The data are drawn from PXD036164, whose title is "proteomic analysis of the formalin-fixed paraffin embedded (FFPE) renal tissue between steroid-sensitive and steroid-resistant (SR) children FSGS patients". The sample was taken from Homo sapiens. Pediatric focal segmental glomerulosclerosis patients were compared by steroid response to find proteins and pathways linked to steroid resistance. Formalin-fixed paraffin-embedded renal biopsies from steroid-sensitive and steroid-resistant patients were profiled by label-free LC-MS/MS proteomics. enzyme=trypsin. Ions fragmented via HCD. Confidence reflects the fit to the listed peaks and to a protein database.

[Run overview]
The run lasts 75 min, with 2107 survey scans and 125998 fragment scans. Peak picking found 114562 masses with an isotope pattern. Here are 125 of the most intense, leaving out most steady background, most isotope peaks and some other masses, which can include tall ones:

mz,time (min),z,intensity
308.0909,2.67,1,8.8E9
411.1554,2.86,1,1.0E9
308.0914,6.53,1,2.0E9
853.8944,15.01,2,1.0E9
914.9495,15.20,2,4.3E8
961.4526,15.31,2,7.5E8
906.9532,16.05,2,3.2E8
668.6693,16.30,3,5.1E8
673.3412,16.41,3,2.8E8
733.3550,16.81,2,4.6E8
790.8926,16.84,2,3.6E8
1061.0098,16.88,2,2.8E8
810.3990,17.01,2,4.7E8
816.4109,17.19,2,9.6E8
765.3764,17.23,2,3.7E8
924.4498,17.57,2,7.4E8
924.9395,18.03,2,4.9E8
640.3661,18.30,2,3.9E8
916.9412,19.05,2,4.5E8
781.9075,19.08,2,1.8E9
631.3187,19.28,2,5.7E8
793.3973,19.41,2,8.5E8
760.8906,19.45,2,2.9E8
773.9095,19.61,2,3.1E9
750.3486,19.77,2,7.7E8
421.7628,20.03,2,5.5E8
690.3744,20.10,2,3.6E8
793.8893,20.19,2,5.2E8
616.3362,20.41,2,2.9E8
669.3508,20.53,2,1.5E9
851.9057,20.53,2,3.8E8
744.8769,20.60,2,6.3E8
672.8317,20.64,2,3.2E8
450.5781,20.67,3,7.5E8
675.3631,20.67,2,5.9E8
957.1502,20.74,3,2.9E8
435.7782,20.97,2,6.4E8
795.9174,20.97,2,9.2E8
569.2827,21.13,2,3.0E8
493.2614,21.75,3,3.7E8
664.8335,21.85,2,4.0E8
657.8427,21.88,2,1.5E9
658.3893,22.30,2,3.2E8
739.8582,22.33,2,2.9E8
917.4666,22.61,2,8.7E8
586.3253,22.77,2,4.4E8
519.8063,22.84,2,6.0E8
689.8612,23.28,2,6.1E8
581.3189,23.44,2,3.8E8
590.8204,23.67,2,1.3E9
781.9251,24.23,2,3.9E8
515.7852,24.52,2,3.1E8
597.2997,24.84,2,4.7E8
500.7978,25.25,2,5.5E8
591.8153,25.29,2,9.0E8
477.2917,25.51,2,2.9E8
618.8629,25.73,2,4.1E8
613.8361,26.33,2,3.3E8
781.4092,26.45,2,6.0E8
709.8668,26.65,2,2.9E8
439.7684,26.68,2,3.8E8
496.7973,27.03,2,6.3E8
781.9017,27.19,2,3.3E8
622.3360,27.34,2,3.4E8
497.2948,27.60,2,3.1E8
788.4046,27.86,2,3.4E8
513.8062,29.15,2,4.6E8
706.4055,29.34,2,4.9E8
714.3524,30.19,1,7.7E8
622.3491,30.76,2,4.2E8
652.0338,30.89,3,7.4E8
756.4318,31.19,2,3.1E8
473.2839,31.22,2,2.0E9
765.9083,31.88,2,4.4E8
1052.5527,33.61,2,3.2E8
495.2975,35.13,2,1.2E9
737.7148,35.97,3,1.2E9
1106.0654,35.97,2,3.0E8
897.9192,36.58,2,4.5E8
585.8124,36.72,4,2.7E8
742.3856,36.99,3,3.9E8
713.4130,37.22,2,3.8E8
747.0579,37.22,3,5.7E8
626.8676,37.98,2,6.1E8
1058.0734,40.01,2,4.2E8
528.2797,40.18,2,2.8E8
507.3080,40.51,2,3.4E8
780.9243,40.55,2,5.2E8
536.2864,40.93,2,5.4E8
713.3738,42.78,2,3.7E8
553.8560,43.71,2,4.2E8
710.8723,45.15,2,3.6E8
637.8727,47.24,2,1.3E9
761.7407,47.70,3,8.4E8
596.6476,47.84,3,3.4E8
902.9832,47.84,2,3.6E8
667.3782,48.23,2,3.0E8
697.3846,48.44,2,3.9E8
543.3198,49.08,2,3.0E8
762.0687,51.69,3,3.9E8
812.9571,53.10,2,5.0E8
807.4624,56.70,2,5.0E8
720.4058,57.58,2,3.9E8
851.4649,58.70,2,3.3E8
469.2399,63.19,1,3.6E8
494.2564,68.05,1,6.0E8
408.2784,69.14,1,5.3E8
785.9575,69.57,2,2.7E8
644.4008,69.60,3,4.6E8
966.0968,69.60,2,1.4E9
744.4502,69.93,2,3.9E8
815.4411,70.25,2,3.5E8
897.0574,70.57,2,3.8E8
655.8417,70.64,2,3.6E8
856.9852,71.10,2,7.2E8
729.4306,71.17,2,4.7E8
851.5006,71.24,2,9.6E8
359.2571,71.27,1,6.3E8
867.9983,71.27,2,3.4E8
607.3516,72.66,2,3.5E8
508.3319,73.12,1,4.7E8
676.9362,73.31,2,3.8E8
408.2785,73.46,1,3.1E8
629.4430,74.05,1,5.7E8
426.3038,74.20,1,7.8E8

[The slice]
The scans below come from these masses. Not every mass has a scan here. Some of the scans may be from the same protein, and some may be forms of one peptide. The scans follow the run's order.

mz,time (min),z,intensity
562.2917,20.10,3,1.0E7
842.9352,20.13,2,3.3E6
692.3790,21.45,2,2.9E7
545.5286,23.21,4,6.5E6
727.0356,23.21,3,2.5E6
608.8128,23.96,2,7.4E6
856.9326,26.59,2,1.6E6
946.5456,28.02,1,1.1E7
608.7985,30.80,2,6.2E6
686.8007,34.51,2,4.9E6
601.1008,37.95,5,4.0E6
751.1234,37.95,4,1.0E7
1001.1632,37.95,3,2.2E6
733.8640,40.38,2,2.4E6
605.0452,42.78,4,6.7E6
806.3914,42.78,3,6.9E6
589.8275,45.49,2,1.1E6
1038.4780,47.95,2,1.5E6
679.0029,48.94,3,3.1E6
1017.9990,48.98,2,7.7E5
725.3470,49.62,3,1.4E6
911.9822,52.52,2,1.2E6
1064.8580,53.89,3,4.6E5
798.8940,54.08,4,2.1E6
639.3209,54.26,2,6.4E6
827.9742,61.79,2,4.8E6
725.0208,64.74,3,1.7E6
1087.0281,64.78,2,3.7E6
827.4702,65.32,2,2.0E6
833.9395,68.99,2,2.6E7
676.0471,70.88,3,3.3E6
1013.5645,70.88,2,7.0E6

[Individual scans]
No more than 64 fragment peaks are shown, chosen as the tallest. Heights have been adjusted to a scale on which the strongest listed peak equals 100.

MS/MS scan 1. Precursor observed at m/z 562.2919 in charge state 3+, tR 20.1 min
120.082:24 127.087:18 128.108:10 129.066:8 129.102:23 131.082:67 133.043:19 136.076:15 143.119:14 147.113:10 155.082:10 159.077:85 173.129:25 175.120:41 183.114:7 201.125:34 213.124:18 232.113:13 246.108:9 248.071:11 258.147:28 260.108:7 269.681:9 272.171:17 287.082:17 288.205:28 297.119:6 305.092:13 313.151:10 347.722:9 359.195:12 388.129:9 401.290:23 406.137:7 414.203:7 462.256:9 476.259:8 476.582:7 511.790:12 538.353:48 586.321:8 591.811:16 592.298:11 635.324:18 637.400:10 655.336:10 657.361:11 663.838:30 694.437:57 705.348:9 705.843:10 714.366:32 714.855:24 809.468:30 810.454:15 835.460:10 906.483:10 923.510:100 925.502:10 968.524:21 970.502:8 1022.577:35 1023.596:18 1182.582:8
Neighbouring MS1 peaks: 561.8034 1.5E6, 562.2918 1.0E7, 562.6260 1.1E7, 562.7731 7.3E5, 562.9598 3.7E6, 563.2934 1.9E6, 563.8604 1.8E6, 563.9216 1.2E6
Fragment matches: [(175.120, "y1 +R"), (288.205, "y2 +I"), (401.290, "y3 +I"), (538.353, "y4 +H"), (269.681, "y4^2"), (694.437, "y6 +GV"), (347.722, "y6^2"), (809.468, "y7 +D"), (923.510, "y8 +N"), (462.256, "y8^2"), (1022.577, "y9 +V"), (511.790, "y9^2"), (591.811, "y10^2 +C[+57.0215]"), (635.324, "y11^2 +S"), (663.838, "y12^2 +G"), (714.366, "y13^2 +T"), (159.077, "b2 +SA"), (258.147, "b3 +V"), (359.195, "b4 +T"), (906.483, "y8-NH3"), (655.336, "y12-NH3^2"), (705.348, "y13-H2O^2"), (705.843, "y13-NH3^2"), (131.082, "a2"), (173.129, "VT-CO internal"), (183.114, "VT-H2O internal"), (201.125, "VT internal"), (232.113, "C[+57.0215]V-CO internal"), (246.108, "TGS internal"), (248.071, "SC[+57.0215] internal"), (260.108, "C[+57.0215]V internal"), (287.082, "GSC[+57.0215]-H2O internal"), (305.092, "GSC[+57.0215] internal"), (133.043, "immonium C(cam)")]
Putative peptide: SAVTGSC[+57.0215]VNDGVHIIR
Reliability: confident, 99%
Protein: Cubilin (CUBN, O60494)

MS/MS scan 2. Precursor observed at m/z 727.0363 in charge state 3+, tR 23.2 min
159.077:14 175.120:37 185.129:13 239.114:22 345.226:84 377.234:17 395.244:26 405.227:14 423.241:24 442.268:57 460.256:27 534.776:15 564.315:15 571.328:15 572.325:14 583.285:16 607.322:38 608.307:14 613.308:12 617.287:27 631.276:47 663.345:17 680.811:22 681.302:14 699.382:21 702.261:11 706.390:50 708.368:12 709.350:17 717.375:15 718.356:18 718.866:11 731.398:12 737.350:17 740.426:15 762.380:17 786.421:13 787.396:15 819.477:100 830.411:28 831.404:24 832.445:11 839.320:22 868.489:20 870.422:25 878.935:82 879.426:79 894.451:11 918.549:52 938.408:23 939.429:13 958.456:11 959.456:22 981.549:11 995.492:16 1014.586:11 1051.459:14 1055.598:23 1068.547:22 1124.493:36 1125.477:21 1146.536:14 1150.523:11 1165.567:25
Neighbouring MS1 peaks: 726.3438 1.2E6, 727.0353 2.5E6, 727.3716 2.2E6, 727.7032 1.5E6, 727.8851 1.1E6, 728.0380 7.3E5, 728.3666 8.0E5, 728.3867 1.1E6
Fragment matches: [(175.120, "y1 +R"), (345.226, "y3 +GI"), (460.256, "y4 +N[+0.9840]"), (706.390, "y6 +VF"), (819.477, "y7 +I"), (918.549, "y8 +V"), (1055.598, "y9 +H"), (830.411, "y14^2"), (878.935, "y15^2 +P"), (185.129, "b2 +LA"), (423.241, "b4 +TH"), (607.322, "b6 +PS"), (1124.493, "b10"), (631.276, "b11^2 +H"), (680.811, "b12^2 +V"), (737.350, "b13^2 +I"), (870.422, "y15-NH3^2"), (405.227, "b4-H2O"), (395.244, "a4"), (239.114, "TH internal")]
Putative peptide: LATHPSC[+57.0215]NNEHVIVFN[+0.9840]GIR
Reliability: confident, 99%
Protein: Cubilin (CUBN, O60494)

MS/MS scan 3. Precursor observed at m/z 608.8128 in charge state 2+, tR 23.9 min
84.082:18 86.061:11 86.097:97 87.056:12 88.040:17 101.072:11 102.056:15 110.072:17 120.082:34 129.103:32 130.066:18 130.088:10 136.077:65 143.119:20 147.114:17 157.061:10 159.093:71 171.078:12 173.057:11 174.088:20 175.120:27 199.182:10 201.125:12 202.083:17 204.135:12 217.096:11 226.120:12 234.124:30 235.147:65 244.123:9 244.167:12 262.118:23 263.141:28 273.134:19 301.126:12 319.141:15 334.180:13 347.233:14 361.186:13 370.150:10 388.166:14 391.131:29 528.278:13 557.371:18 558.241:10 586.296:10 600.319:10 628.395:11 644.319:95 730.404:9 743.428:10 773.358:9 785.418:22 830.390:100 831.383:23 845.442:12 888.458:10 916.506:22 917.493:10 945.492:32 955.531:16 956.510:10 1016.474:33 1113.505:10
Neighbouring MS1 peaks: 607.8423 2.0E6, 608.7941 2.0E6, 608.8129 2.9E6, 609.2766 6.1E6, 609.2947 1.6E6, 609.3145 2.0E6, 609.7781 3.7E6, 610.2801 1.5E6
Fragment matches: [(147.114, "y1 +K"), (347.233, "y3 +LS"), (557.371, "y5 +PI"), (743.428, "y7 +DA"), (945.492, "y9 +DS"), (173.057, "b2 +DG"), (129.103, "y1-H2O"), (130.088, "y1-NH3"), (88.040, "a1"), (84.082, "immonium K-NH3"), (86.097, "immonium L/I")]
Putative peptide: DGVDSDAPILSK
Reliability: confident, 99%
Protein: Cubilin (CUBN, O60494)
Probably co-isolated: NSWGEPWGER, 2+, precursor 609.28. Ions: y1 175.120, b2 202.083, y3 361.186, b3 388.166, y5 644.319, y6 773.358, y7 830.390

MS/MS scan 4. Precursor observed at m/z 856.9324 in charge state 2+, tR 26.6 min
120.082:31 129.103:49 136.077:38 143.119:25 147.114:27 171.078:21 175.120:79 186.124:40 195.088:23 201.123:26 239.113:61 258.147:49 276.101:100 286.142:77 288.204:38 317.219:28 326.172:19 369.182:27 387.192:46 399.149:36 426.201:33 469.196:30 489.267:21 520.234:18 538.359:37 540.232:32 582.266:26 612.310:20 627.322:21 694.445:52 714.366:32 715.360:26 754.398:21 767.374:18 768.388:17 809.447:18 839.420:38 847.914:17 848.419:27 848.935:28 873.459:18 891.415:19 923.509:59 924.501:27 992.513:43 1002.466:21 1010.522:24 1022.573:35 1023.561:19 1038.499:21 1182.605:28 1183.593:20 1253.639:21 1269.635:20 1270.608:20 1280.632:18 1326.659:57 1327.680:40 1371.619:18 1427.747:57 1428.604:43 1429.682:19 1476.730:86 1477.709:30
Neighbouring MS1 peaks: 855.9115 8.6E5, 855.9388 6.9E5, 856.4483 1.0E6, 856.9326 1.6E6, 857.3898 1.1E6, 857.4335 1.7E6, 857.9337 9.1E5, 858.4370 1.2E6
Compared with scan 1, the neutral mass is about 28.00 Da heavier. Shared peaks include that scan's y1, y2, y6, y8, y9 and y13^2. Shifted by that mass: scan 1's b3 to 286.142, b4 to 387.192.
Fragment matches: [(175.120, "y1 +R"), (288.204, "y2 +I"), (694.445, "y6"), (923.509, "y8 +ND"), (1022.573, "y9 +V"), (1182.605, "y10 +C[+57.0215]"), (1269.635, "y11 +S"), (1326.659, "y12 +G"), (714.366, "y13^2 +T"), (286.142, "b3 +[+27.9949]-SAV"), (387.192, "b4 +T"), (369.182, "b4-H2O"), (426.201, "b5-H2O"), (258.147, "a3"), (847.914, "prec-H2O^2"), (848.419, "prec-NH3^2")]
Putative peptide: [+27.9949]-SAVTGSC[+57.0215]VNDGVHIIR
Reliability: probable, 85%
Protein: Cubilin (CUBN, O60494)

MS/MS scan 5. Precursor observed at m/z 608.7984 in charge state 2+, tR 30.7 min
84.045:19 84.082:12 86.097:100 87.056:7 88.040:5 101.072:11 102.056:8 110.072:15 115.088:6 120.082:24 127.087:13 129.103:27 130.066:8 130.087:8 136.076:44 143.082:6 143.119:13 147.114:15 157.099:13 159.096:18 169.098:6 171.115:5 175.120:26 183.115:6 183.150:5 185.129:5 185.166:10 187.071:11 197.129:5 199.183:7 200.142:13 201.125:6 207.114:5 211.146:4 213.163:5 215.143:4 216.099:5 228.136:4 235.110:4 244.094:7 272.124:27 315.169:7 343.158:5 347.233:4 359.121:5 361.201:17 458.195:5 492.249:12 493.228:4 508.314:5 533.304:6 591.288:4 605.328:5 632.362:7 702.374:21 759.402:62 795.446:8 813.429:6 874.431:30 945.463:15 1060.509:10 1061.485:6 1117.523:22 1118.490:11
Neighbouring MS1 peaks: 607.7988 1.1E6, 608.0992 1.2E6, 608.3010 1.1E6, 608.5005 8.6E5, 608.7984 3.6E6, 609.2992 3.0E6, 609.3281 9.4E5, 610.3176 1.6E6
Fragment matches: [(175.120, "y1 +R"), (361.201, "y2 +W"), (492.249, "y3 +M"), (605.328, "y4 +L"), (702.374, "y5 +P"), (759.402, "y6 +G"), (874.431, "y7 +D"), (945.463, "y8 +A"), (1060.509, "y9 +D"), (1117.523, "y10 +G"), (157.099, "b2 +VG"), (272.124, "b3 +D"), (343.158, "b4 +A"), (458.195, "b5 +D"), (129.103, "a2"), (315.169, "a4"), (183.150, "PL-CO internal"), (187.071, "DA internal"), (211.146, "PL internal"), (244.094, "GDA internal"), (359.121, "GDAD internal"), (86.097, "immonium L/I"), (88.040, "immonium D")]
Putative peptide: VGDADGPLMWR
Reliability: confident, 99%
Protein: Cubilin (CUBN, O60494)

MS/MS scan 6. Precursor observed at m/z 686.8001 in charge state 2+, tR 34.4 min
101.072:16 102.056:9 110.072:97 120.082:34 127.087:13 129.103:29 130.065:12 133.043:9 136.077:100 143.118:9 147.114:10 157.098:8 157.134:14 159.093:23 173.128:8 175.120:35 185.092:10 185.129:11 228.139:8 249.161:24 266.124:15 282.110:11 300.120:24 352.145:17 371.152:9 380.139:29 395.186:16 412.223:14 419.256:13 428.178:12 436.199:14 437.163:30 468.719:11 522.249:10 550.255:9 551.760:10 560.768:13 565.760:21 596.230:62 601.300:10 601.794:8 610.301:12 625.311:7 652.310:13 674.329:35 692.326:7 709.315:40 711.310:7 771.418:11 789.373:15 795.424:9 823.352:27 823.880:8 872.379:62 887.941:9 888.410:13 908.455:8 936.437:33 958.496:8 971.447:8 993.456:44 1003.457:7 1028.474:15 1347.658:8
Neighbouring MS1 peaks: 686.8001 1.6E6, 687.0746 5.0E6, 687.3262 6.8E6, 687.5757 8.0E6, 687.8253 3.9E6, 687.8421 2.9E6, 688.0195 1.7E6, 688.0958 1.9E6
Fragment matches: [(175.120, "y1 +R"), (823.352, "y6"), (936.437, "y7 +I"), (468.719, "y7^2"), (993.456, "y8 +G"), (565.760, "y9^2 +H"), (380.139, "b3 +C[+39.9949]VH"), (437.163, "b4 +G"), (550.255, "b5 +I"), (352.145, "a3"), (522.249, "a5"), (102.056, "immonium E"), (110.072, "immonium H"), (133.043, "immonium C(cam)")]
Putative peptide: C[+39.9949]VHGIC[+57.0215]EDLMR
Reliability: likely, 65%
Protein: Cubilin (CUBN, O60494), if the peptide is right

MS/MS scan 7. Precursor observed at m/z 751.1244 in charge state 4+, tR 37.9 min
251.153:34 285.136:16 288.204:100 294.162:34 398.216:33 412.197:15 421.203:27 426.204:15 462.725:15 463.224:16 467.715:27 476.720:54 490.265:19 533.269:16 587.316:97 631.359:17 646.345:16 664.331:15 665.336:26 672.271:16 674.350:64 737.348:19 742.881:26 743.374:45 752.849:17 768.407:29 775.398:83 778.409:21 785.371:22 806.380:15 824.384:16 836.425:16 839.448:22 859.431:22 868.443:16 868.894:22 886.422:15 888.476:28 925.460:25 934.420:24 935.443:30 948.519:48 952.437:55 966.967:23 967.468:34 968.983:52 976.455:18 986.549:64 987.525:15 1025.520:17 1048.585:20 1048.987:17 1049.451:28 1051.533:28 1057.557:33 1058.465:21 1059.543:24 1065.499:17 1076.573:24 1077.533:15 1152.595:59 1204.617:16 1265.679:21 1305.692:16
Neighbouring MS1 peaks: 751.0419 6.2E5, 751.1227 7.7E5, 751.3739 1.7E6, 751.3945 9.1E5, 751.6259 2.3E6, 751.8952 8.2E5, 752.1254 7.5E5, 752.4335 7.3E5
Fragment matches: [(288.204, "y2 +LR"), (490.265, "y4 +SD"), (587.316, "y5 +P"), (294.162, "y5^2"), (674.350, "y6 +S"), (775.398, "y7 +T"), (888.476, "y8 +L"), (1051.533, "y9 +Y"), (1152.595, "y10 +T"), (1265.679, "y11 +I"), (925.460, "y16^2"), (968.983, "y17^2 +S"), (1025.520, "y18^2 +I"), (251.153, "b2 +IH"), (398.216, "b3 +F"), (737.348, "b6 +HSD"), (824.384, "b7 +S"), (952.437, "b8 +Q"), (476.720, "b8^2"), (1065.499, "b9 +I"), (533.269, "b9^2"), (868.894, "b15^2"), (859.431, "y15-NH3^2"), (934.420, "b8-H2O"), (467.715, "b8-H2O^2"), (966.967, "b17-H2O^2"), (1048.987, "b18-NH3^2"), (285.136, "HF internal"), (967.468, "b17-H2O^2 M+1")]
Putative peptide: IHFHSDSQISDQGFHITYLTSPSDLR
Reliability: confident, 99%
Protein: Cubilin (CUBN, O60494)

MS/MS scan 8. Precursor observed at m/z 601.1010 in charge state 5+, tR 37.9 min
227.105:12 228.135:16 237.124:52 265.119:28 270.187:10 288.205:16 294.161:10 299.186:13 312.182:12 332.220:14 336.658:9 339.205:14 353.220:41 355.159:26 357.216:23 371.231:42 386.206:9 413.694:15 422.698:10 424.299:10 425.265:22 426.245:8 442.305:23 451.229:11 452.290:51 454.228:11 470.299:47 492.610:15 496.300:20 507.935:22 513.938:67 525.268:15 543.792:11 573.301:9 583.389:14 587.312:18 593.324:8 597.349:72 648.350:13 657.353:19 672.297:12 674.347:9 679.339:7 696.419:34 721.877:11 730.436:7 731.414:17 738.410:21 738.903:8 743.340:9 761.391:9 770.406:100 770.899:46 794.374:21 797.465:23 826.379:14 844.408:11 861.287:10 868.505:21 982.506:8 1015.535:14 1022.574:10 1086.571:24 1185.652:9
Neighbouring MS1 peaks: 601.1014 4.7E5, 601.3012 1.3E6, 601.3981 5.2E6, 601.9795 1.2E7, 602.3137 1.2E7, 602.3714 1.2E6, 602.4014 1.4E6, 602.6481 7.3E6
The same neutral mass as scan 7, in a different charge state and at about the same time. The peaks in common include that scan's y2, y5, y5^2 and y6.
Fragment matches: [(288.205, "y2 +LR"), (587.312, "y5 +PSD"), (294.161, "y5^2"), (674.347, "y6 +S"), (386.206, "y3-NH3"), (237.124, "y4-NH3^2")]
Putative peptide: IHFHSDSQISDQGFHITYLTSPSDLR
Reliability: possible, 60%
Protein: Cubilin (CUBN, O60494), if the peptide is right
Probably co-isolated: YTPEQVAM[+15.9949]ATVTALHR, 3+, precursor 601.98. Ions: b2 265.119, y3 425.265, y4 496.300, y5 597.349, y6 696.419, y7 797.465, y8 868.505, y9 1015.535, y10 1086.571

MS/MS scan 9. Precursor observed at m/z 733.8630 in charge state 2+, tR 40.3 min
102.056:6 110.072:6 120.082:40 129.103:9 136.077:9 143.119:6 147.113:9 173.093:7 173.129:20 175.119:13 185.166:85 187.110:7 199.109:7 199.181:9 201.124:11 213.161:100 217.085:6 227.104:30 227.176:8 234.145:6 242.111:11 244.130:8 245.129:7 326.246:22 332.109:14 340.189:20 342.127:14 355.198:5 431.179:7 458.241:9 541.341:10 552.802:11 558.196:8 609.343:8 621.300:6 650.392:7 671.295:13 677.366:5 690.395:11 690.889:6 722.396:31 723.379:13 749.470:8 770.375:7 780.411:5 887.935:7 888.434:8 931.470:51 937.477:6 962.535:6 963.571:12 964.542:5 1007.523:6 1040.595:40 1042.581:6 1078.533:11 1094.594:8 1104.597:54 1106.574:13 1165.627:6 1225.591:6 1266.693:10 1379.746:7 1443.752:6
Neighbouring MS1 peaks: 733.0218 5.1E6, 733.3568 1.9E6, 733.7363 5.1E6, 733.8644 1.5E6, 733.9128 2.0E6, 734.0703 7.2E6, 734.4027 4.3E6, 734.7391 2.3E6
Fragment matches: [(175.119, "y1 +R"), (458.241, "y4 +PGE"), (621.300, "y5 +Y"), (931.470, "y8 +PNV"), (1078.533, "y9 +F"), (1225.591, "y10 +F"), (242.111, "b2 +[+57.0215]-SP"), (102.056, "immonium E"), (120.082, "immonium F"), (136.077, "immonium Y")]
Putative peptide: [+57.0215]-SPFFPNVYPGER
Reliability: likely, 65%
Protein: Cubilin (CUBN, O60494), if the peptide is right

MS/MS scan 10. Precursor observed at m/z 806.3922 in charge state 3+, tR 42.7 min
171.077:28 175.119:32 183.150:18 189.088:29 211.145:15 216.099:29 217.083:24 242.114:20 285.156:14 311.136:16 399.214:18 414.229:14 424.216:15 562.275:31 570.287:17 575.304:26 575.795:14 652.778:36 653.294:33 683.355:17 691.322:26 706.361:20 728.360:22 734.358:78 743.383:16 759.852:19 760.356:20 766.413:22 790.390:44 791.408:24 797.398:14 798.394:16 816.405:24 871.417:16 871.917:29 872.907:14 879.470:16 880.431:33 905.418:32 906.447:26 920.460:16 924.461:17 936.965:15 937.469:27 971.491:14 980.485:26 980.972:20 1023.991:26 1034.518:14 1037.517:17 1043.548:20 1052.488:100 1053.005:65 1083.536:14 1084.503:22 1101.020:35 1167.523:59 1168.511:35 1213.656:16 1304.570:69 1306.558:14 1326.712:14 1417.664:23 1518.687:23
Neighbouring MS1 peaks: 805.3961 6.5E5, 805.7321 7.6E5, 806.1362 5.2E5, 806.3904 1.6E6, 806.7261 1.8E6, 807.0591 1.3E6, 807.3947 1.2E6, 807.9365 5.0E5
Fragment matches: [(175.119, "y1 +R"), (399.214, "y3 +HS"), (562.275, "y4 +Y"), (691.322, "y5 +E"), (790.390, "y6 +V"), (905.418, "y7 +D"), (1052.488, "y8 +F"), (1167.523, "y9 +D"), (1304.570, "y10 +H"), (652.778, "y10^2"), (1417.664, "y11 +I"), (1518.687, "y12 +T"), (759.852, "y12^2"), (816.405, "y13^2 +L"), (880.431, "y14^2 +Q"), (936.965, "y15^2 +I"), (980.485, "y16^2 +S"), (1023.991, "y17^2 +S"), (1101.020, "y19^2 +PG"), (734.358, "y19^3"), (217.083, "b2 +TD"), (871.417, "y14-H2O^2"), (871.917, "y14-NH3^2"), (971.491, "y16-H2O^2"), (189.088, "a2"), (242.114, "PGS internal"), (570.287, "PGSSIQ internal"), (760.356, "y12^2 M+1"), (937.469, "y15^2 M+1")]
Putative peptide: TDPGSSIQLTIHDFDVEYHSR
Reliability: confident, 99%
Protein: Cubilin (CUBN, O60494)

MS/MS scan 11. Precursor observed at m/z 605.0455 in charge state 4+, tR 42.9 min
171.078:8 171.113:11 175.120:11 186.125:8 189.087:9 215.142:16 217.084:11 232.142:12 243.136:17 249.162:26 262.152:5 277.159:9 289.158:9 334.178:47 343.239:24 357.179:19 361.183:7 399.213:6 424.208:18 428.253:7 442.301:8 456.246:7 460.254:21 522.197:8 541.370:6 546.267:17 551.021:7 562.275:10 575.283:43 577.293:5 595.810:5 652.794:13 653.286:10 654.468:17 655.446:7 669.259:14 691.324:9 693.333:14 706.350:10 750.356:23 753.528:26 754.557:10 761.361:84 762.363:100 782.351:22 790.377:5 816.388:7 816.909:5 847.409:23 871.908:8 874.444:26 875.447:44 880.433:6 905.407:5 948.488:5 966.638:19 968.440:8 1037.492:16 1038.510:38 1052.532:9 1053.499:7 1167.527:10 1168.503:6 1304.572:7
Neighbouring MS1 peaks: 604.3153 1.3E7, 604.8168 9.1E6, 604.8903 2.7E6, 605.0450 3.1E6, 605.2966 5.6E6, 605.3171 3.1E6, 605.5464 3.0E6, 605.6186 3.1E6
Same neutral mass as scan 10, at another charge and at about the same time. The peaks in common include scan 10's y4, y5, y6, y7, y9, y10, y13^2 and y14^2.
Fragment matches: [(175.120, "y1 +R"), (262.152, "y2 +S"), (399.213, "y3 +H"), (562.275, "y4 +Y"), (691.324, "y5 +E"), (790.377, "y6 +V"), (905.407, "y7 +D"), (1167.527, "y9 +DF"), (1304.572, "y10 +H"), (652.794, "y10^2"), (816.388, "y13^2 +LTI"), (880.433, "y14^2 +Q"), (1052.532, "y18^2"), (551.021, "y19^4 +P"), (217.084, "b2 +TD"), (871.908, "y14-NH3^2"), (189.087, "a2")]
Putative peptide: TDPGSSIQLTIHDFDVEYHSR
Reliability: probable, 90%
Protein: Cubilin (CUBN, O60494)
Probably co-isolated: GIYLWDVEGR, 2+, precursor 604.31. Ions: b2 171.113, y2 232.142, b3 334.178, y3 361.183, y4 460.254, y5 575.283, y6 761.361, y7 874.444

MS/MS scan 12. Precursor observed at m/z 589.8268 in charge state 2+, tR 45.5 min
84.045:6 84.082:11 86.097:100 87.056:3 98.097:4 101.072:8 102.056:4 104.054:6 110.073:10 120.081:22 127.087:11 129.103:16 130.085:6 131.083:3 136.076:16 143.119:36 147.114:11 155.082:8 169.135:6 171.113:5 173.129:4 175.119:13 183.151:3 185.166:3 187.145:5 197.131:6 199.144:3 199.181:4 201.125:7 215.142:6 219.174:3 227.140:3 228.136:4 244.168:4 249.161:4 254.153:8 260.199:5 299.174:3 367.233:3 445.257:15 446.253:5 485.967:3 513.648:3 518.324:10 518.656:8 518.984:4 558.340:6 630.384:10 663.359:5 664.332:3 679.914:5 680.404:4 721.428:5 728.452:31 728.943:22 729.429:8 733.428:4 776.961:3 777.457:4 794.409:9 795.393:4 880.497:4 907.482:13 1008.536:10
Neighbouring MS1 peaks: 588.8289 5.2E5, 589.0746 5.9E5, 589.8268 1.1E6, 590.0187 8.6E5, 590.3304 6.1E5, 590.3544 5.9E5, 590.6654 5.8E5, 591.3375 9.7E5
Fragment matches: [(175.119, "y1 +R"), (794.409, "y6"), (907.482, "y7 +L"), (1008.536, "y8 +T"), (171.113, "b1 +[+57.0215]-I"), (663.359, "b5"), (254.153, "b2-H2O"), (367.233, "b3-H2O"), (143.119, "a1"), (244.168, "a2"), (187.145, "TL-CO internal"), (197.131, "TL-H2O internal"), (215.142, "TL internal"), (228.136, "NL internal"), (86.097, "immonium L/I"), (87.056, "immonium N"), (104.054, "immonium M"), (120.081, "immonium F")]
Putative peptide: [+57.0215]-ITLMFNNLR
Reliability: likely, 75%
Protein: Cubilin (CUBN, O60494), if the peptide is right

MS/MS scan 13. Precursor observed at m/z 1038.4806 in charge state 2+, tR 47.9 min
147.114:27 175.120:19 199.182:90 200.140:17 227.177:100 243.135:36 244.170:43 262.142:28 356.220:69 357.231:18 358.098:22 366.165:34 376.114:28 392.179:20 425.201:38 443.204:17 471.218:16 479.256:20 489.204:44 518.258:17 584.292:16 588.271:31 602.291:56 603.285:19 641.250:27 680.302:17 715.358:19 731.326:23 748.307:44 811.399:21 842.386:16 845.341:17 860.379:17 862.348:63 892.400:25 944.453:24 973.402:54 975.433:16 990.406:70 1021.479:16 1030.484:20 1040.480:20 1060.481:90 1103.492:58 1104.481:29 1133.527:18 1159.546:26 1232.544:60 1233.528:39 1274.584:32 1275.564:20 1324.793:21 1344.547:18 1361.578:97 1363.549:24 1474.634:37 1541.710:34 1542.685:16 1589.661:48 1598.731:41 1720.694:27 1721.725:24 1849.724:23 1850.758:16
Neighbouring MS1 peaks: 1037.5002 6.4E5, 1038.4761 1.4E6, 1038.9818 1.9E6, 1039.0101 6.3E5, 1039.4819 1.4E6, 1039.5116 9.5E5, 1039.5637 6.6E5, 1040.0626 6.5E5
Fragment matches: [(147.114, "y1 +K"), (262.142, "y2 +D"), (588.271, "y4 +YY"), (748.307, "y5 +C[+57.0215]"), (862.348, "y6 +N"), (990.406, "y7 +Q"), (1103.492, "y8 +I"), (1232.544, "y9 +E"), (1361.578, "y10 +E"), (227.177, "b2 +IL"), (356.220, "b3 +E"), (602.291, "b5 +MD"), (1344.547, "y10-NH3"), (199.182, "a2"), (243.135, "LE internal"), (489.204, "LEMD internal")]
Putative peptide: ILEMDIEEIQNC[+57.0215]YYDK
Reliability: confident, 99%
Protein: Cubilin (CUBN, O60494)

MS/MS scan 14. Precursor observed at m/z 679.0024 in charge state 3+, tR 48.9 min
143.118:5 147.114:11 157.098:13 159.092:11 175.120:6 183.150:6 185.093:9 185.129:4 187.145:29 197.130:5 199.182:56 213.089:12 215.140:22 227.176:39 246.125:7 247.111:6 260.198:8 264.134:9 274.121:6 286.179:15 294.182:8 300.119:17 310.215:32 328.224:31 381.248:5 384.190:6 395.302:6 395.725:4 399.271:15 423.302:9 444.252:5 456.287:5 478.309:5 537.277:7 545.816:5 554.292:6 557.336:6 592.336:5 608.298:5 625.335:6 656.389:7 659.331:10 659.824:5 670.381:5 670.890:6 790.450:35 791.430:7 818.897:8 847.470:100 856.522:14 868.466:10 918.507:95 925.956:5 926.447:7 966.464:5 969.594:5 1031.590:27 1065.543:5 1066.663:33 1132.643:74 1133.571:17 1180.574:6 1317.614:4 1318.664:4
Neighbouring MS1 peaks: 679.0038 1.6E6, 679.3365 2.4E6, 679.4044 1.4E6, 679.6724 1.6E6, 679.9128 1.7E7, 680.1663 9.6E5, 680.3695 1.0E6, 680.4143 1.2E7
Fragment matches: [(147.114, "y1 +K"), (260.198, "y2 +I"), (1065.543, "y8"), (1180.574, "y9 +D"), (659.331, "y10^2 +H"), (818.897, "y13^2 +GYV"), (925.956, "y15^2 +DV"), (185.093, "b2 +SP"), (300.119, "b3 +D"), (157.098, "a2"), (159.092, "immonium W")]
Putative peptide: SPDVGYVHDVNC[+57.0215]FWVIK
Reliability: probable, 90%
Protein: Cubilin (CUBN, O60494)
Probably co-isolated: IITLAGPTNAIFK, 2+, precursor 679.91. Ions: b2 227.176, y2 294.182, b3 328.224, y7 790.450, y8 847.470, y9 918.507, y10 1031.590, y11 1132.643

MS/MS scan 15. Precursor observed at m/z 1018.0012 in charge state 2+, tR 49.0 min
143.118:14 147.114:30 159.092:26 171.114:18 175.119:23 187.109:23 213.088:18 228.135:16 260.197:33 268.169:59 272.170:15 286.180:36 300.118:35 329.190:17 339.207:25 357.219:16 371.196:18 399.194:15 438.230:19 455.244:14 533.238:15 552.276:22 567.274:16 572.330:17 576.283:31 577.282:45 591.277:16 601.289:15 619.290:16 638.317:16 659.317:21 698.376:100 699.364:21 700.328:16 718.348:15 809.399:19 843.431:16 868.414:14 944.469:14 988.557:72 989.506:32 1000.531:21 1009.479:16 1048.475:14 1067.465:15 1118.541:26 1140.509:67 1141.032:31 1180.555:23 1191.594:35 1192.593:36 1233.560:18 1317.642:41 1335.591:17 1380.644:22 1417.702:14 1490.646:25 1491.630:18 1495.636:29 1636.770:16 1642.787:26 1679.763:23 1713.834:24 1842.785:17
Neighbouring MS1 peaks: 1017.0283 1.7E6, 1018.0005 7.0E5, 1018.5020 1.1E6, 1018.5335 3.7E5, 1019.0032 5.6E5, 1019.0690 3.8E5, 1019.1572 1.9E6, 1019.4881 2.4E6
Same neutral mass as scan 14, at another charge and at about the same time. Recurring here: that scan's b3, y1, y2 and y10^2.
Fragment matches: [(147.114, "y1 +K"), (260.197, "y2 +I"), (1317.642, "y10"), (659.317, "y10^2"), (1636.770, "y13 +GYV"), (300.118, "b3 +SPD"), (399.194, "b4 +V"), (718.348, "b7 +GYV"), (1490.646, "b13"), (700.328, "b7-H2O"), (371.196, "a4"), (1009.479, "prec-NH3^2"), (159.092, "immonium W")]
Putative peptide: SPDVGYVHDVNC[+57.0215]FWVIK
Reliability: probable, 90%
Protein: Cubilin (CUBN, O60494)

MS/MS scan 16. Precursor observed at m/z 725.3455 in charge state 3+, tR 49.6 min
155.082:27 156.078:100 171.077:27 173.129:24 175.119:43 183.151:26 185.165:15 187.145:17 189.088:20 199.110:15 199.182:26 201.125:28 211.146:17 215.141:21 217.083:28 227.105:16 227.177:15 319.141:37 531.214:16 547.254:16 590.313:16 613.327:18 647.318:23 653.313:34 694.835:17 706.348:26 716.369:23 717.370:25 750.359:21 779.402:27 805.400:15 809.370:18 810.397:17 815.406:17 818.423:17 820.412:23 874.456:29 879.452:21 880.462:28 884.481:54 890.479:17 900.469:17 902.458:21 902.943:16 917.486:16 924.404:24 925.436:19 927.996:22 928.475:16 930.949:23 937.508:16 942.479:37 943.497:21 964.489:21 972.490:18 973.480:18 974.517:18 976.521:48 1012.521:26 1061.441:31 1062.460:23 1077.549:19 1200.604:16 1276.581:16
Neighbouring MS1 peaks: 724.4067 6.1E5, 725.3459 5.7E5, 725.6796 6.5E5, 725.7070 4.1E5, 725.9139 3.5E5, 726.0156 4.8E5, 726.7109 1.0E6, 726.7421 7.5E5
Compared with scan 11, this peptide measures about 243.14 Da lighter. Recurring here: that scan's b2. Shifted by that mass, divided by the ion's charge: that scan's y3 to 156.078 (y1 here), y4 to 319.141 (y2 here), y10 to 1061.441 (y8 here), y13^2 to 694.835 (y11^2 here), y18^2 to 930.949 (y16^2 here).
Fragment matches: [(156.078, "y1 +H"), (319.141, "y2 +Y"), (547.254, "y4 +VE"), (1061.441, "y8"), (694.835, "y11^2 +LTI"), (815.406, "y13^2 +IQ"), (930.949, "y16^2 +GSS"), (217.083, "b2 +TD"), (750.359, "y12-NH3^2"), (189.088, "a2")]
Putative peptide: TDPGSSIQLTIHDFDVEYH
Reliability: probable, 90%
Protein: Cubilin (CUBN, O60494)

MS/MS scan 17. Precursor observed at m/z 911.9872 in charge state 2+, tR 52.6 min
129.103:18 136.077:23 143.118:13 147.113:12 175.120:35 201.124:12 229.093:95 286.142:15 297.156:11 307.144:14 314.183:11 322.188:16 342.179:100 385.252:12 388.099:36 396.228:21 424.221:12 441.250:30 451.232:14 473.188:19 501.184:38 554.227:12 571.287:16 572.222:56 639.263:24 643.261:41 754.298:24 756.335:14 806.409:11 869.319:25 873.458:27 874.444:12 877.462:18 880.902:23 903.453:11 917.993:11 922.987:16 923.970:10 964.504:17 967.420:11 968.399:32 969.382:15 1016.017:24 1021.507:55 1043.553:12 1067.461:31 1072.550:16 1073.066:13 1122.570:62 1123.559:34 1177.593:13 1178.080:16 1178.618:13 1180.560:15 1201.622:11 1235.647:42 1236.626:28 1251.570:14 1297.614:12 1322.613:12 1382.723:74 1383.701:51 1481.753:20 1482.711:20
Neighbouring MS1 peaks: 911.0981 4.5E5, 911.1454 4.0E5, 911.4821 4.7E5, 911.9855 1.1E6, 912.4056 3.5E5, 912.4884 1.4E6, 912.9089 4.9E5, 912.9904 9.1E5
Fragment matches: [(175.120, "y1 +R"), (322.188, "y2 +F"), (451.232, "y3 +E"), (806.409, "y6 +QNI"), (877.462, "y7 +A"), (964.504, "y8 +S"), (1021.507, "y9 +G"), (1122.570, "y10 +T"), (1235.647, "y11 +L"), (1382.723, "y12 +F"), (1481.753, "y13 +V"), (229.093, "b2 +[+57.0215]-GN"), (342.179, "b3 +L"), (441.250, "b4 +V"), (424.221, "b4-NH3"), (571.287, "b5-NH3"), (314.183, "a3"), (903.453, "prec-NH3^2")]
Putative peptide: [+57.0215]-GNLVFLTGSAQNIEFR
Reliability: likely, 65%
Protein: Cubilin (CUBN, O60494), if the peptide is right

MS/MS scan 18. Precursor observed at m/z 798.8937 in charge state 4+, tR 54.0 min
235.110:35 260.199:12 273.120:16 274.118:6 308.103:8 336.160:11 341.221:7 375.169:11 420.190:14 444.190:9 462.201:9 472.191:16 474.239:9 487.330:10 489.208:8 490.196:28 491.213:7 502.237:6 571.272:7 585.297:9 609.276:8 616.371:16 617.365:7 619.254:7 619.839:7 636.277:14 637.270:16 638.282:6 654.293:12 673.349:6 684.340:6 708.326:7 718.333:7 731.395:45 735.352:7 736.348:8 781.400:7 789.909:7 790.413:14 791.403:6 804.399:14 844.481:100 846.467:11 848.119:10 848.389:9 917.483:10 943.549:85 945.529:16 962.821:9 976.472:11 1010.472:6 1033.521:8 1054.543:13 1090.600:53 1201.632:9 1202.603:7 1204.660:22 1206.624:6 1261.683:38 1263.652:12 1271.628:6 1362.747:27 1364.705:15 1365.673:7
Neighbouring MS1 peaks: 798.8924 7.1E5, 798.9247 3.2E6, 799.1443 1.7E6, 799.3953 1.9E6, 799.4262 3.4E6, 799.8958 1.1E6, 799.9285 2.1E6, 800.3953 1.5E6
Fragment matches: [(804.399, "y6"), (917.483, "y7 +L"), (1054.543, "y8 +H"), (1201.632, "y9 +F"), (976.472, "y16^2"), (308.103, "b2 +FC[+57.0215]"), (708.326, "b13^2")]
Putative peptide: FC[+57.0215]GSSLPHELLSSDNALYFHLYSEHLR
Reliability: probable, 90%
Protein: Cubilin (CUBN, O60494)

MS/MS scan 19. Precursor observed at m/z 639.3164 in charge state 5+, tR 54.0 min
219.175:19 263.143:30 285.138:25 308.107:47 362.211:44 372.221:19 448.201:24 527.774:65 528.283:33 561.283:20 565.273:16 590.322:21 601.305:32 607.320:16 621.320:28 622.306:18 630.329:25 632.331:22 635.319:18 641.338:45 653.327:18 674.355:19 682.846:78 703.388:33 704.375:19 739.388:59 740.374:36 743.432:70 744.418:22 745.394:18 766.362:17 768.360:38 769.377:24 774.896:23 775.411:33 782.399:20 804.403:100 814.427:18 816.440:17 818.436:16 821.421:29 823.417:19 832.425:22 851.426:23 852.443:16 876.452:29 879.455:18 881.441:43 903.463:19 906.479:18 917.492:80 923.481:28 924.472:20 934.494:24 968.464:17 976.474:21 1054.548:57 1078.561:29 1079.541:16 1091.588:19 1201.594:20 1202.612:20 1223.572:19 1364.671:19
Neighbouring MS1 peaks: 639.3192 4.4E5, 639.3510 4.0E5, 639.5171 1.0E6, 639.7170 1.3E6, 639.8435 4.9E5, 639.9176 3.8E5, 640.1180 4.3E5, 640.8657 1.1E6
Same neutral mass as scan 18, at another charge and at about the same time. The peaks in common include scan 18's b2, y6, y7, y8 and y16^2.
Fragment matches: [(641.338, "y5"), (804.403, "y6 +Y"), (917.492, "y7 +L"), (1054.548, "y8 +H"), (527.774, "y8^2"), (1201.594, "y9 +F"), (601.305, "y9^2"), (1364.671, "y10 +Y"), (682.846, "y10^2"), (739.388, "y11^2 +L"), (774.896, "y12^2 +A"), (622.306, "y15^3 +SDN"), (976.474, "y16^2 +S"), (308.107, "b2 +FC[+57.0215]"), (823.417, "y13-NH3^2"), (1223.572, "b11-H2O"), (448.201, "YFH internal"), (561.283, "LYFH internal")]
Putative peptide: FC[+57.0215]GSSLPHELLSSDNALYFHLYSEHLR
Reliability: probable, 90%
Protein: Cubilin (CUBN, O60494)

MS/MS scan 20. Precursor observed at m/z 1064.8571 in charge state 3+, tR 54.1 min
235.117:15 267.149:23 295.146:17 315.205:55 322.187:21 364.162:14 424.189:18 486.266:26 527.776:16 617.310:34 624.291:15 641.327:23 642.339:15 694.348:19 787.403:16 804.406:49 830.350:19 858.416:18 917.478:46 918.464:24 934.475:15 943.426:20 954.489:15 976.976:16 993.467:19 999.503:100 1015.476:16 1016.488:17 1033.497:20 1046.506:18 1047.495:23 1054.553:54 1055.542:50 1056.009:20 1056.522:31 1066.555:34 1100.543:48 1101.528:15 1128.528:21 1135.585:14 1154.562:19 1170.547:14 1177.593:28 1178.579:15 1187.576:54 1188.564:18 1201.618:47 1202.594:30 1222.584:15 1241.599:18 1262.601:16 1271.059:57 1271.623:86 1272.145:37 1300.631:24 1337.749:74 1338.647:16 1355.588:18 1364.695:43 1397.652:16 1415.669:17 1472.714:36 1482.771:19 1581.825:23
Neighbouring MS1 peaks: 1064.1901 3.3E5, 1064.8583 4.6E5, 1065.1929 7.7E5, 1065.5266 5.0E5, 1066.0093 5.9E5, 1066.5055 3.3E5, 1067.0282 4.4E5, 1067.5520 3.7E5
Same neutral mass as scan 18, at another charge and at about the same time. Recurring here: scan 18's y6, y7, y8 and y9.
Fragment matches: [(641.327, "y5"), (804.406, "y6 +Y"), (917.478, "y7 +L"), (1054.553, "y8 +H"), (527.776, "y8^2"), (1201.618, "y9 +F"), (1364.695, "y10 +Y"), (1222.584, "y20^2"), (1128.528, "b10"), (1241.599, "b11 +L"), (1415.669, "b13 +SS"), (1262.601, "y21-NH3^2"), (1397.652, "b13-H2O"), (364.162, "PHE internal")]
Putative peptide: FC[+57.0215]GSSLPHELLSSDNALYFHLYSEHLR
Reliability: probable, 90%
Protein: Cubilin (CUBN, O60494)

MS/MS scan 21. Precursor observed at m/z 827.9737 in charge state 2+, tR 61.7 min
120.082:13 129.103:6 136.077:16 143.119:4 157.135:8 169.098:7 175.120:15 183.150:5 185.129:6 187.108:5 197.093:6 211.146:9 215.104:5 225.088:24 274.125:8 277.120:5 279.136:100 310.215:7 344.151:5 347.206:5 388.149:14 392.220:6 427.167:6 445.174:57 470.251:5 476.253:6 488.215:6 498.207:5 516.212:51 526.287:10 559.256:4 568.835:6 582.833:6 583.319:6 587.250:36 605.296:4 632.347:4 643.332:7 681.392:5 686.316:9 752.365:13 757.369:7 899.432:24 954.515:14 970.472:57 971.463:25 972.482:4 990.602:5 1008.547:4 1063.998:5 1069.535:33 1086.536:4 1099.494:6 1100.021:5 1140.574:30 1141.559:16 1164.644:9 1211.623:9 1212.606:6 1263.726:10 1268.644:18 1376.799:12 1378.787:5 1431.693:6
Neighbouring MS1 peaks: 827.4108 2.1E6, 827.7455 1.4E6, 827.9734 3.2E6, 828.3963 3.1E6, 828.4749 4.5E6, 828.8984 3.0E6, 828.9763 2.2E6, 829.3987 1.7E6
Fragment matches: [(279.136, "y2 +PY"), (392.220, "y3 +I"), (274.125, "b2 +LC[+57.0215]"), (643.332, "b6"), (954.515, "b9 +PTL"), (526.287, "b10^2 +P"), (1164.644, "b11 +L"), (582.833, "b11^2"), (1263.726, "b12 +V"), (1376.799, "b13 +I"), (310.215, "PLV internal"), (136.077, "immonium Y")]
Putative peptide: LC[+57.0215]GPSKPTLPLVIPY
Reliability: confident, 99%
Protein: Cubilin (CUBN, O60494)

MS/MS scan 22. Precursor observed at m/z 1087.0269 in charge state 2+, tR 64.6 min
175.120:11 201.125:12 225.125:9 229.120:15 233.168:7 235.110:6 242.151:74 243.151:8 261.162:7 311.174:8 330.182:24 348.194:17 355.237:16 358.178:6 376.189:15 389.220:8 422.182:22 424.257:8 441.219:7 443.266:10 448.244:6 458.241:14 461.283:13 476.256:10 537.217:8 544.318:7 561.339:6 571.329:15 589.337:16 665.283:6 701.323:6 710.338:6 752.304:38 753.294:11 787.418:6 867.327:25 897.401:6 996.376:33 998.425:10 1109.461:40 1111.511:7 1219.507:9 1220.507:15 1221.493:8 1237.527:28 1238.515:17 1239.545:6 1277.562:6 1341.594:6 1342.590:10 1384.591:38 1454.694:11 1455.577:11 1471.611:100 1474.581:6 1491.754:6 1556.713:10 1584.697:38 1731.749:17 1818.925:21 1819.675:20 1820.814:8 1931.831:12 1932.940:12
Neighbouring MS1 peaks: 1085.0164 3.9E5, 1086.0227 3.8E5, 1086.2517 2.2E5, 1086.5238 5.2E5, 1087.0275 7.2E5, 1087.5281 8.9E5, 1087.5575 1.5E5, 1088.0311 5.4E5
Fragment matches: [(175.120, "y1 +R"), (422.182, "y3 +C[+57.0215]S"), (537.217, "y4 +D"), (665.283, "y5 +Q"), (752.304, "y6 +S"), (867.327, "y7 +D"), (996.376, "y8 +E"), (1109.461, "y9 +L"), (1237.527, "y10 +Q"), (1384.591, "y11 +F"), (1471.611, "y12 +S"), (1584.697, "y13 +I"), (1731.749, "y14 +F"), (242.151, "b2 +LQ"), (355.237, "b3 +L"), (589.337, "b5 +SF"), (1219.507, "y10-H2O"), (1220.507, "y10-NH3"), (225.125, "b2-NH3"), (424.257, "b4-H2O"), (571.329, "b5-H2O"), (1491.754, "b13-NH3"), (561.339, "a5"), (201.125, "LS internal"), (233.168, "FI-CO internal"), (235.110, "SF internal"), (261.162, "FI internal"), (330.182, "LSF-H2O internal"), (348.194, "LSF internal"), (389.220, "FQL internal"), (476.256, "QLSF internal")]
Putative peptide: LQLSFISFQLEDSQDC[+57.0215]SR
Reliability: confident, 99%
Protein: Cubilin (CUBN, O60494)

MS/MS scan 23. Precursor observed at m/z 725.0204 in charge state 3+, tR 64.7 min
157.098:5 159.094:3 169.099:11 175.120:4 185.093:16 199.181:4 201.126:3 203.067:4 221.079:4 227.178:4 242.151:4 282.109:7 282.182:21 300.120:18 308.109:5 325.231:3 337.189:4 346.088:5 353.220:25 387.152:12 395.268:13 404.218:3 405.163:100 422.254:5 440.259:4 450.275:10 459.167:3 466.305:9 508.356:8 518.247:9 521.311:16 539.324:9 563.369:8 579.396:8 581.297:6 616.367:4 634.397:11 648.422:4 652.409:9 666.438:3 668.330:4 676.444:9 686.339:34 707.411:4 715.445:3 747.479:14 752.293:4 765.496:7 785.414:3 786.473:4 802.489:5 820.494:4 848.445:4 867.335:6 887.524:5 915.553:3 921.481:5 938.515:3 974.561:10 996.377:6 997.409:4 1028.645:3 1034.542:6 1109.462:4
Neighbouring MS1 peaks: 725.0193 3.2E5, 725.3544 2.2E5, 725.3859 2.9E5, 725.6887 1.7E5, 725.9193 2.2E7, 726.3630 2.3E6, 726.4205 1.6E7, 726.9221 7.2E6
The same neutral mass as scan 22, at another charge and at about the same time. The peaks in common include that scan's b2, y1, y7, y8 and y9.
Fragment matches: [(175.120, "y1 +R"), (867.335, "y7"), (996.377, "y8 +E"), (1109.462, "y9 +L"), (242.151, "b2 +LQ")]
Putative peptide: LQLSFISFQLEDSQDC[+57.0215]SR
Reliability: probable, 90%
Protein: Cubilin (CUBN, O60494)
Probably co-isolated: LLPALASVPALPSDS, 2+, precursor 725.92. Ions: y2 221.079, b2 227.178, y3 308.109, b4 395.268, y4 405.163, b5 508.356, y5 518.247, y7 686.339, b8 765.496, y8 785.414

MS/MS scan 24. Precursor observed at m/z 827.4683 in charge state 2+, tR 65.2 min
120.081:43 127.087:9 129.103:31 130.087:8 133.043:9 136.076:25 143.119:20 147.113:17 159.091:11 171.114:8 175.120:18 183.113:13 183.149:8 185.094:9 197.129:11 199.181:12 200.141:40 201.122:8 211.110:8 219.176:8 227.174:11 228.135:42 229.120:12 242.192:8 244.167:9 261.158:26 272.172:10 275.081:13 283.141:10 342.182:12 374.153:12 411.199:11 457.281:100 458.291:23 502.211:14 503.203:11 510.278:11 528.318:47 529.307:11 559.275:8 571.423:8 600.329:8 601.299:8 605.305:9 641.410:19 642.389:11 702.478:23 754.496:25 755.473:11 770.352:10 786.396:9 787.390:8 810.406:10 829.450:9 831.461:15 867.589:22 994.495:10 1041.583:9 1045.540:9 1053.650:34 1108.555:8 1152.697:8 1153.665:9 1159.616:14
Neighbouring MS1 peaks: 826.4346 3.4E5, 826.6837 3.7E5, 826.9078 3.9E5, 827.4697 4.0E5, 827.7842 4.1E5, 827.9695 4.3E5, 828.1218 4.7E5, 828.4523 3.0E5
Fragment matches: [(147.113, "y1 +K"), (261.158, "y2 +N"), (457.281, "y4 +PV"), (528.318, "y5 +A"), (641.410, "y6 +I"), (754.496, "y7 +I"), (867.589, "y8 +I"), (1053.650, "y9 +W"), (228.135, "b2 +NL"), (342.182, "b3 +N"), (502.211, "b4 +C[+57.0215]"), (129.103, "y1-H2O"), (130.087, "y1-NH3"), (211.110, "b2-NH3"), (200.141, "a2"), (197.129, "PV internal"), (275.081, "NC[+57.0215] internal"), (374.153, "NC[+57.0215]V internal"), (559.275, "C[+57.0215]VWI internal"), (133.043, "immonium C(cam)"), (159.091, "immonium W")]
Putative peptide: NLNC[+57.0215]VWIIIAPVNK
Reliability: confident, 99%
Protein: Cubilin (CUBN, O60494)

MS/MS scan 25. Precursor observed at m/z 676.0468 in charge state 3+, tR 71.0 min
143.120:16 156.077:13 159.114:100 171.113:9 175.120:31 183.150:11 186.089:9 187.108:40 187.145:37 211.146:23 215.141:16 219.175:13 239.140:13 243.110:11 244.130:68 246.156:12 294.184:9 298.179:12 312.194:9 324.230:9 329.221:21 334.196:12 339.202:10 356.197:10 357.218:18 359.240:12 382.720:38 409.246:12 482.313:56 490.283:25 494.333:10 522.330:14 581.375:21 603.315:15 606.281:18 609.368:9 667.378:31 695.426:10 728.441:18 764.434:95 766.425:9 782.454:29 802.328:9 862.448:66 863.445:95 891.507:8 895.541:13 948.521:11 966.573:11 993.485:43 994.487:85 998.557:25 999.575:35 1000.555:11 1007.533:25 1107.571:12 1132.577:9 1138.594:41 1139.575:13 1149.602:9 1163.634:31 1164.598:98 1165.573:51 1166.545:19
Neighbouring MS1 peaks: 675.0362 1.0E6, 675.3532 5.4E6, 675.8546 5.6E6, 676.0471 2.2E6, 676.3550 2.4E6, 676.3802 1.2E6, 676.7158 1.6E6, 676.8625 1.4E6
Fragment matches: [(156.077, "y1 +H"), (243.110, "y2 +S"), (356.197, "y3 +I"), (667.378, "y6 +PTI"), (334.196, "y6^2"), (764.434, "y7 +P"), (382.720, "y7^2"), (298.179, "b3 +SPL"), (581.375, "b6 +LGI"), (728.441, "b7 +F"), (891.507, "b8 +Y"), (948.521, "b9 +G"), (1149.602, "b11 +SN"), (1132.577, "b11-NH3")]
Putative peptide: SPLLGIFYGSNLPPTIISH
Reliability: confident, 99%
Protein: Cubilin (CUBN, O60494)

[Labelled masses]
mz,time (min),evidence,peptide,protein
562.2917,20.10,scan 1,SAVTGSC[+57.0215]VNDGVHIIR,CUBN
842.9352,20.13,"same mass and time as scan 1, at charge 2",SAVTGSC[+57.0215]VNDGVHIIR,CUBN
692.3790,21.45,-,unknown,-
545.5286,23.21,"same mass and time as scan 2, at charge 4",LATHPSC[+57.0215]NNEHVIVFN[+0.9840]GIR,CUBN
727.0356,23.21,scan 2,LATHPSC[+57.0215]NNEHVIVFN[+0.9840]GIR,CUBN
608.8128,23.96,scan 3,DGVDSDAPILSK,CUBN
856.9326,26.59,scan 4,[+27.9949]-SAVTGSC[+57.0215]VNDGVHIIR,CUBN
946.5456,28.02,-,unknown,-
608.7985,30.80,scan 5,VGDADGPLMWR,CUBN
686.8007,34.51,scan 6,C[+39.9949]VHGIC[+57.0215]EDLMR (uncertain),"CUBN, if the peptide is right"
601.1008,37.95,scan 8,IHFHSDSQISDQGFHITYLTSPSDLR (uncertain),"CUBN, if the peptide is right"
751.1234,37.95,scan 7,IHFHSDSQISDQGFHITYLTSPSDLR,CUBN
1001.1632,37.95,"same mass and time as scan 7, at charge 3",IHFHSDSQISDQGFHITYLTSPSDLR,CUBN
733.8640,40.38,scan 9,[+57.0215]-SPFFPNVYPGER (uncertain),"CUBN, if the peptide is right"
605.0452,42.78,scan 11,TDPGSSIQLTIHDFDVEYHSR,CUBN
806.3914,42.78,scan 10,TDPGSSIQLTIHDFDVEYHSR,CUBN
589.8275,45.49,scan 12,[+57.0215]-ITLMFNNLR (uncertain),"CUBN, if the peptide is right"
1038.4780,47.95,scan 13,ILEMDIEEIQNC[+57.0215]YYDK,CUBN
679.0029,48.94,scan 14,SPDVGYVHDVNC[+57.0215]FWVIK,CUBN
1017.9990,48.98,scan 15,SPDVGYVHDVNC[+57.0215]FWVIK,CUBN
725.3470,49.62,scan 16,TDPGSSIQLTIHDFDVEYH,CUBN
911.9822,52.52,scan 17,[+57.0215]-GNLVFLTGSAQNIEFR (uncertain),"CUBN, if the peptide is right"
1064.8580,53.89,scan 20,FC[+57.0215]GSSLPHELLSSDNALYFHLYSEHLR,CUBN
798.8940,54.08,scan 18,FC[+57.0215]GSSLPHELLSSDNALYFHLYSEHLR,CUBN
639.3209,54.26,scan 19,FC[+57.0215]GSSLPHELLSSDNALYFHLYSEHLR,CUBN
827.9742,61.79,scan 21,LC[+57.0215]GPSKPTLPLVIPY,CUBN
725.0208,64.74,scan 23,LQLSFISFQLEDSQDC[+57.0215]SR,CUBN
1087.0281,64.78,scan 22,LQLSFISFQLEDSQDC[+57.0215]SR,CUBN
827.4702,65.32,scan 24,NLNC[+57.0215]VWIIIAPVNK,CUBN
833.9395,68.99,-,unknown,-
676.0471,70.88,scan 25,SPLLGIFYGSNLPPTIISH,CUBN
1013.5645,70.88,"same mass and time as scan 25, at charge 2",SPLLGIFYGSNLPPTIISH,CUBN

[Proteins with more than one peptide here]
- Scans 1, 2, 3, 4, 5, 7, 10, 11, 13, 14, 15, 16, 18, 19, 20, 21, 22, 23, 24 and 25: 14 peptides of Cubilin (CUBN, O60494). These scans cover residues 489-505, 548-574, 682-707, 1117-1135, 1423-1443, 1776-1793, 1894-1909, 2284-2295, 2499-2517, 2637-2662, 2971-2986 and 3182-3195 of its 3623 residues. Scans 6, 8, 9, 12 and 17 may belong here too.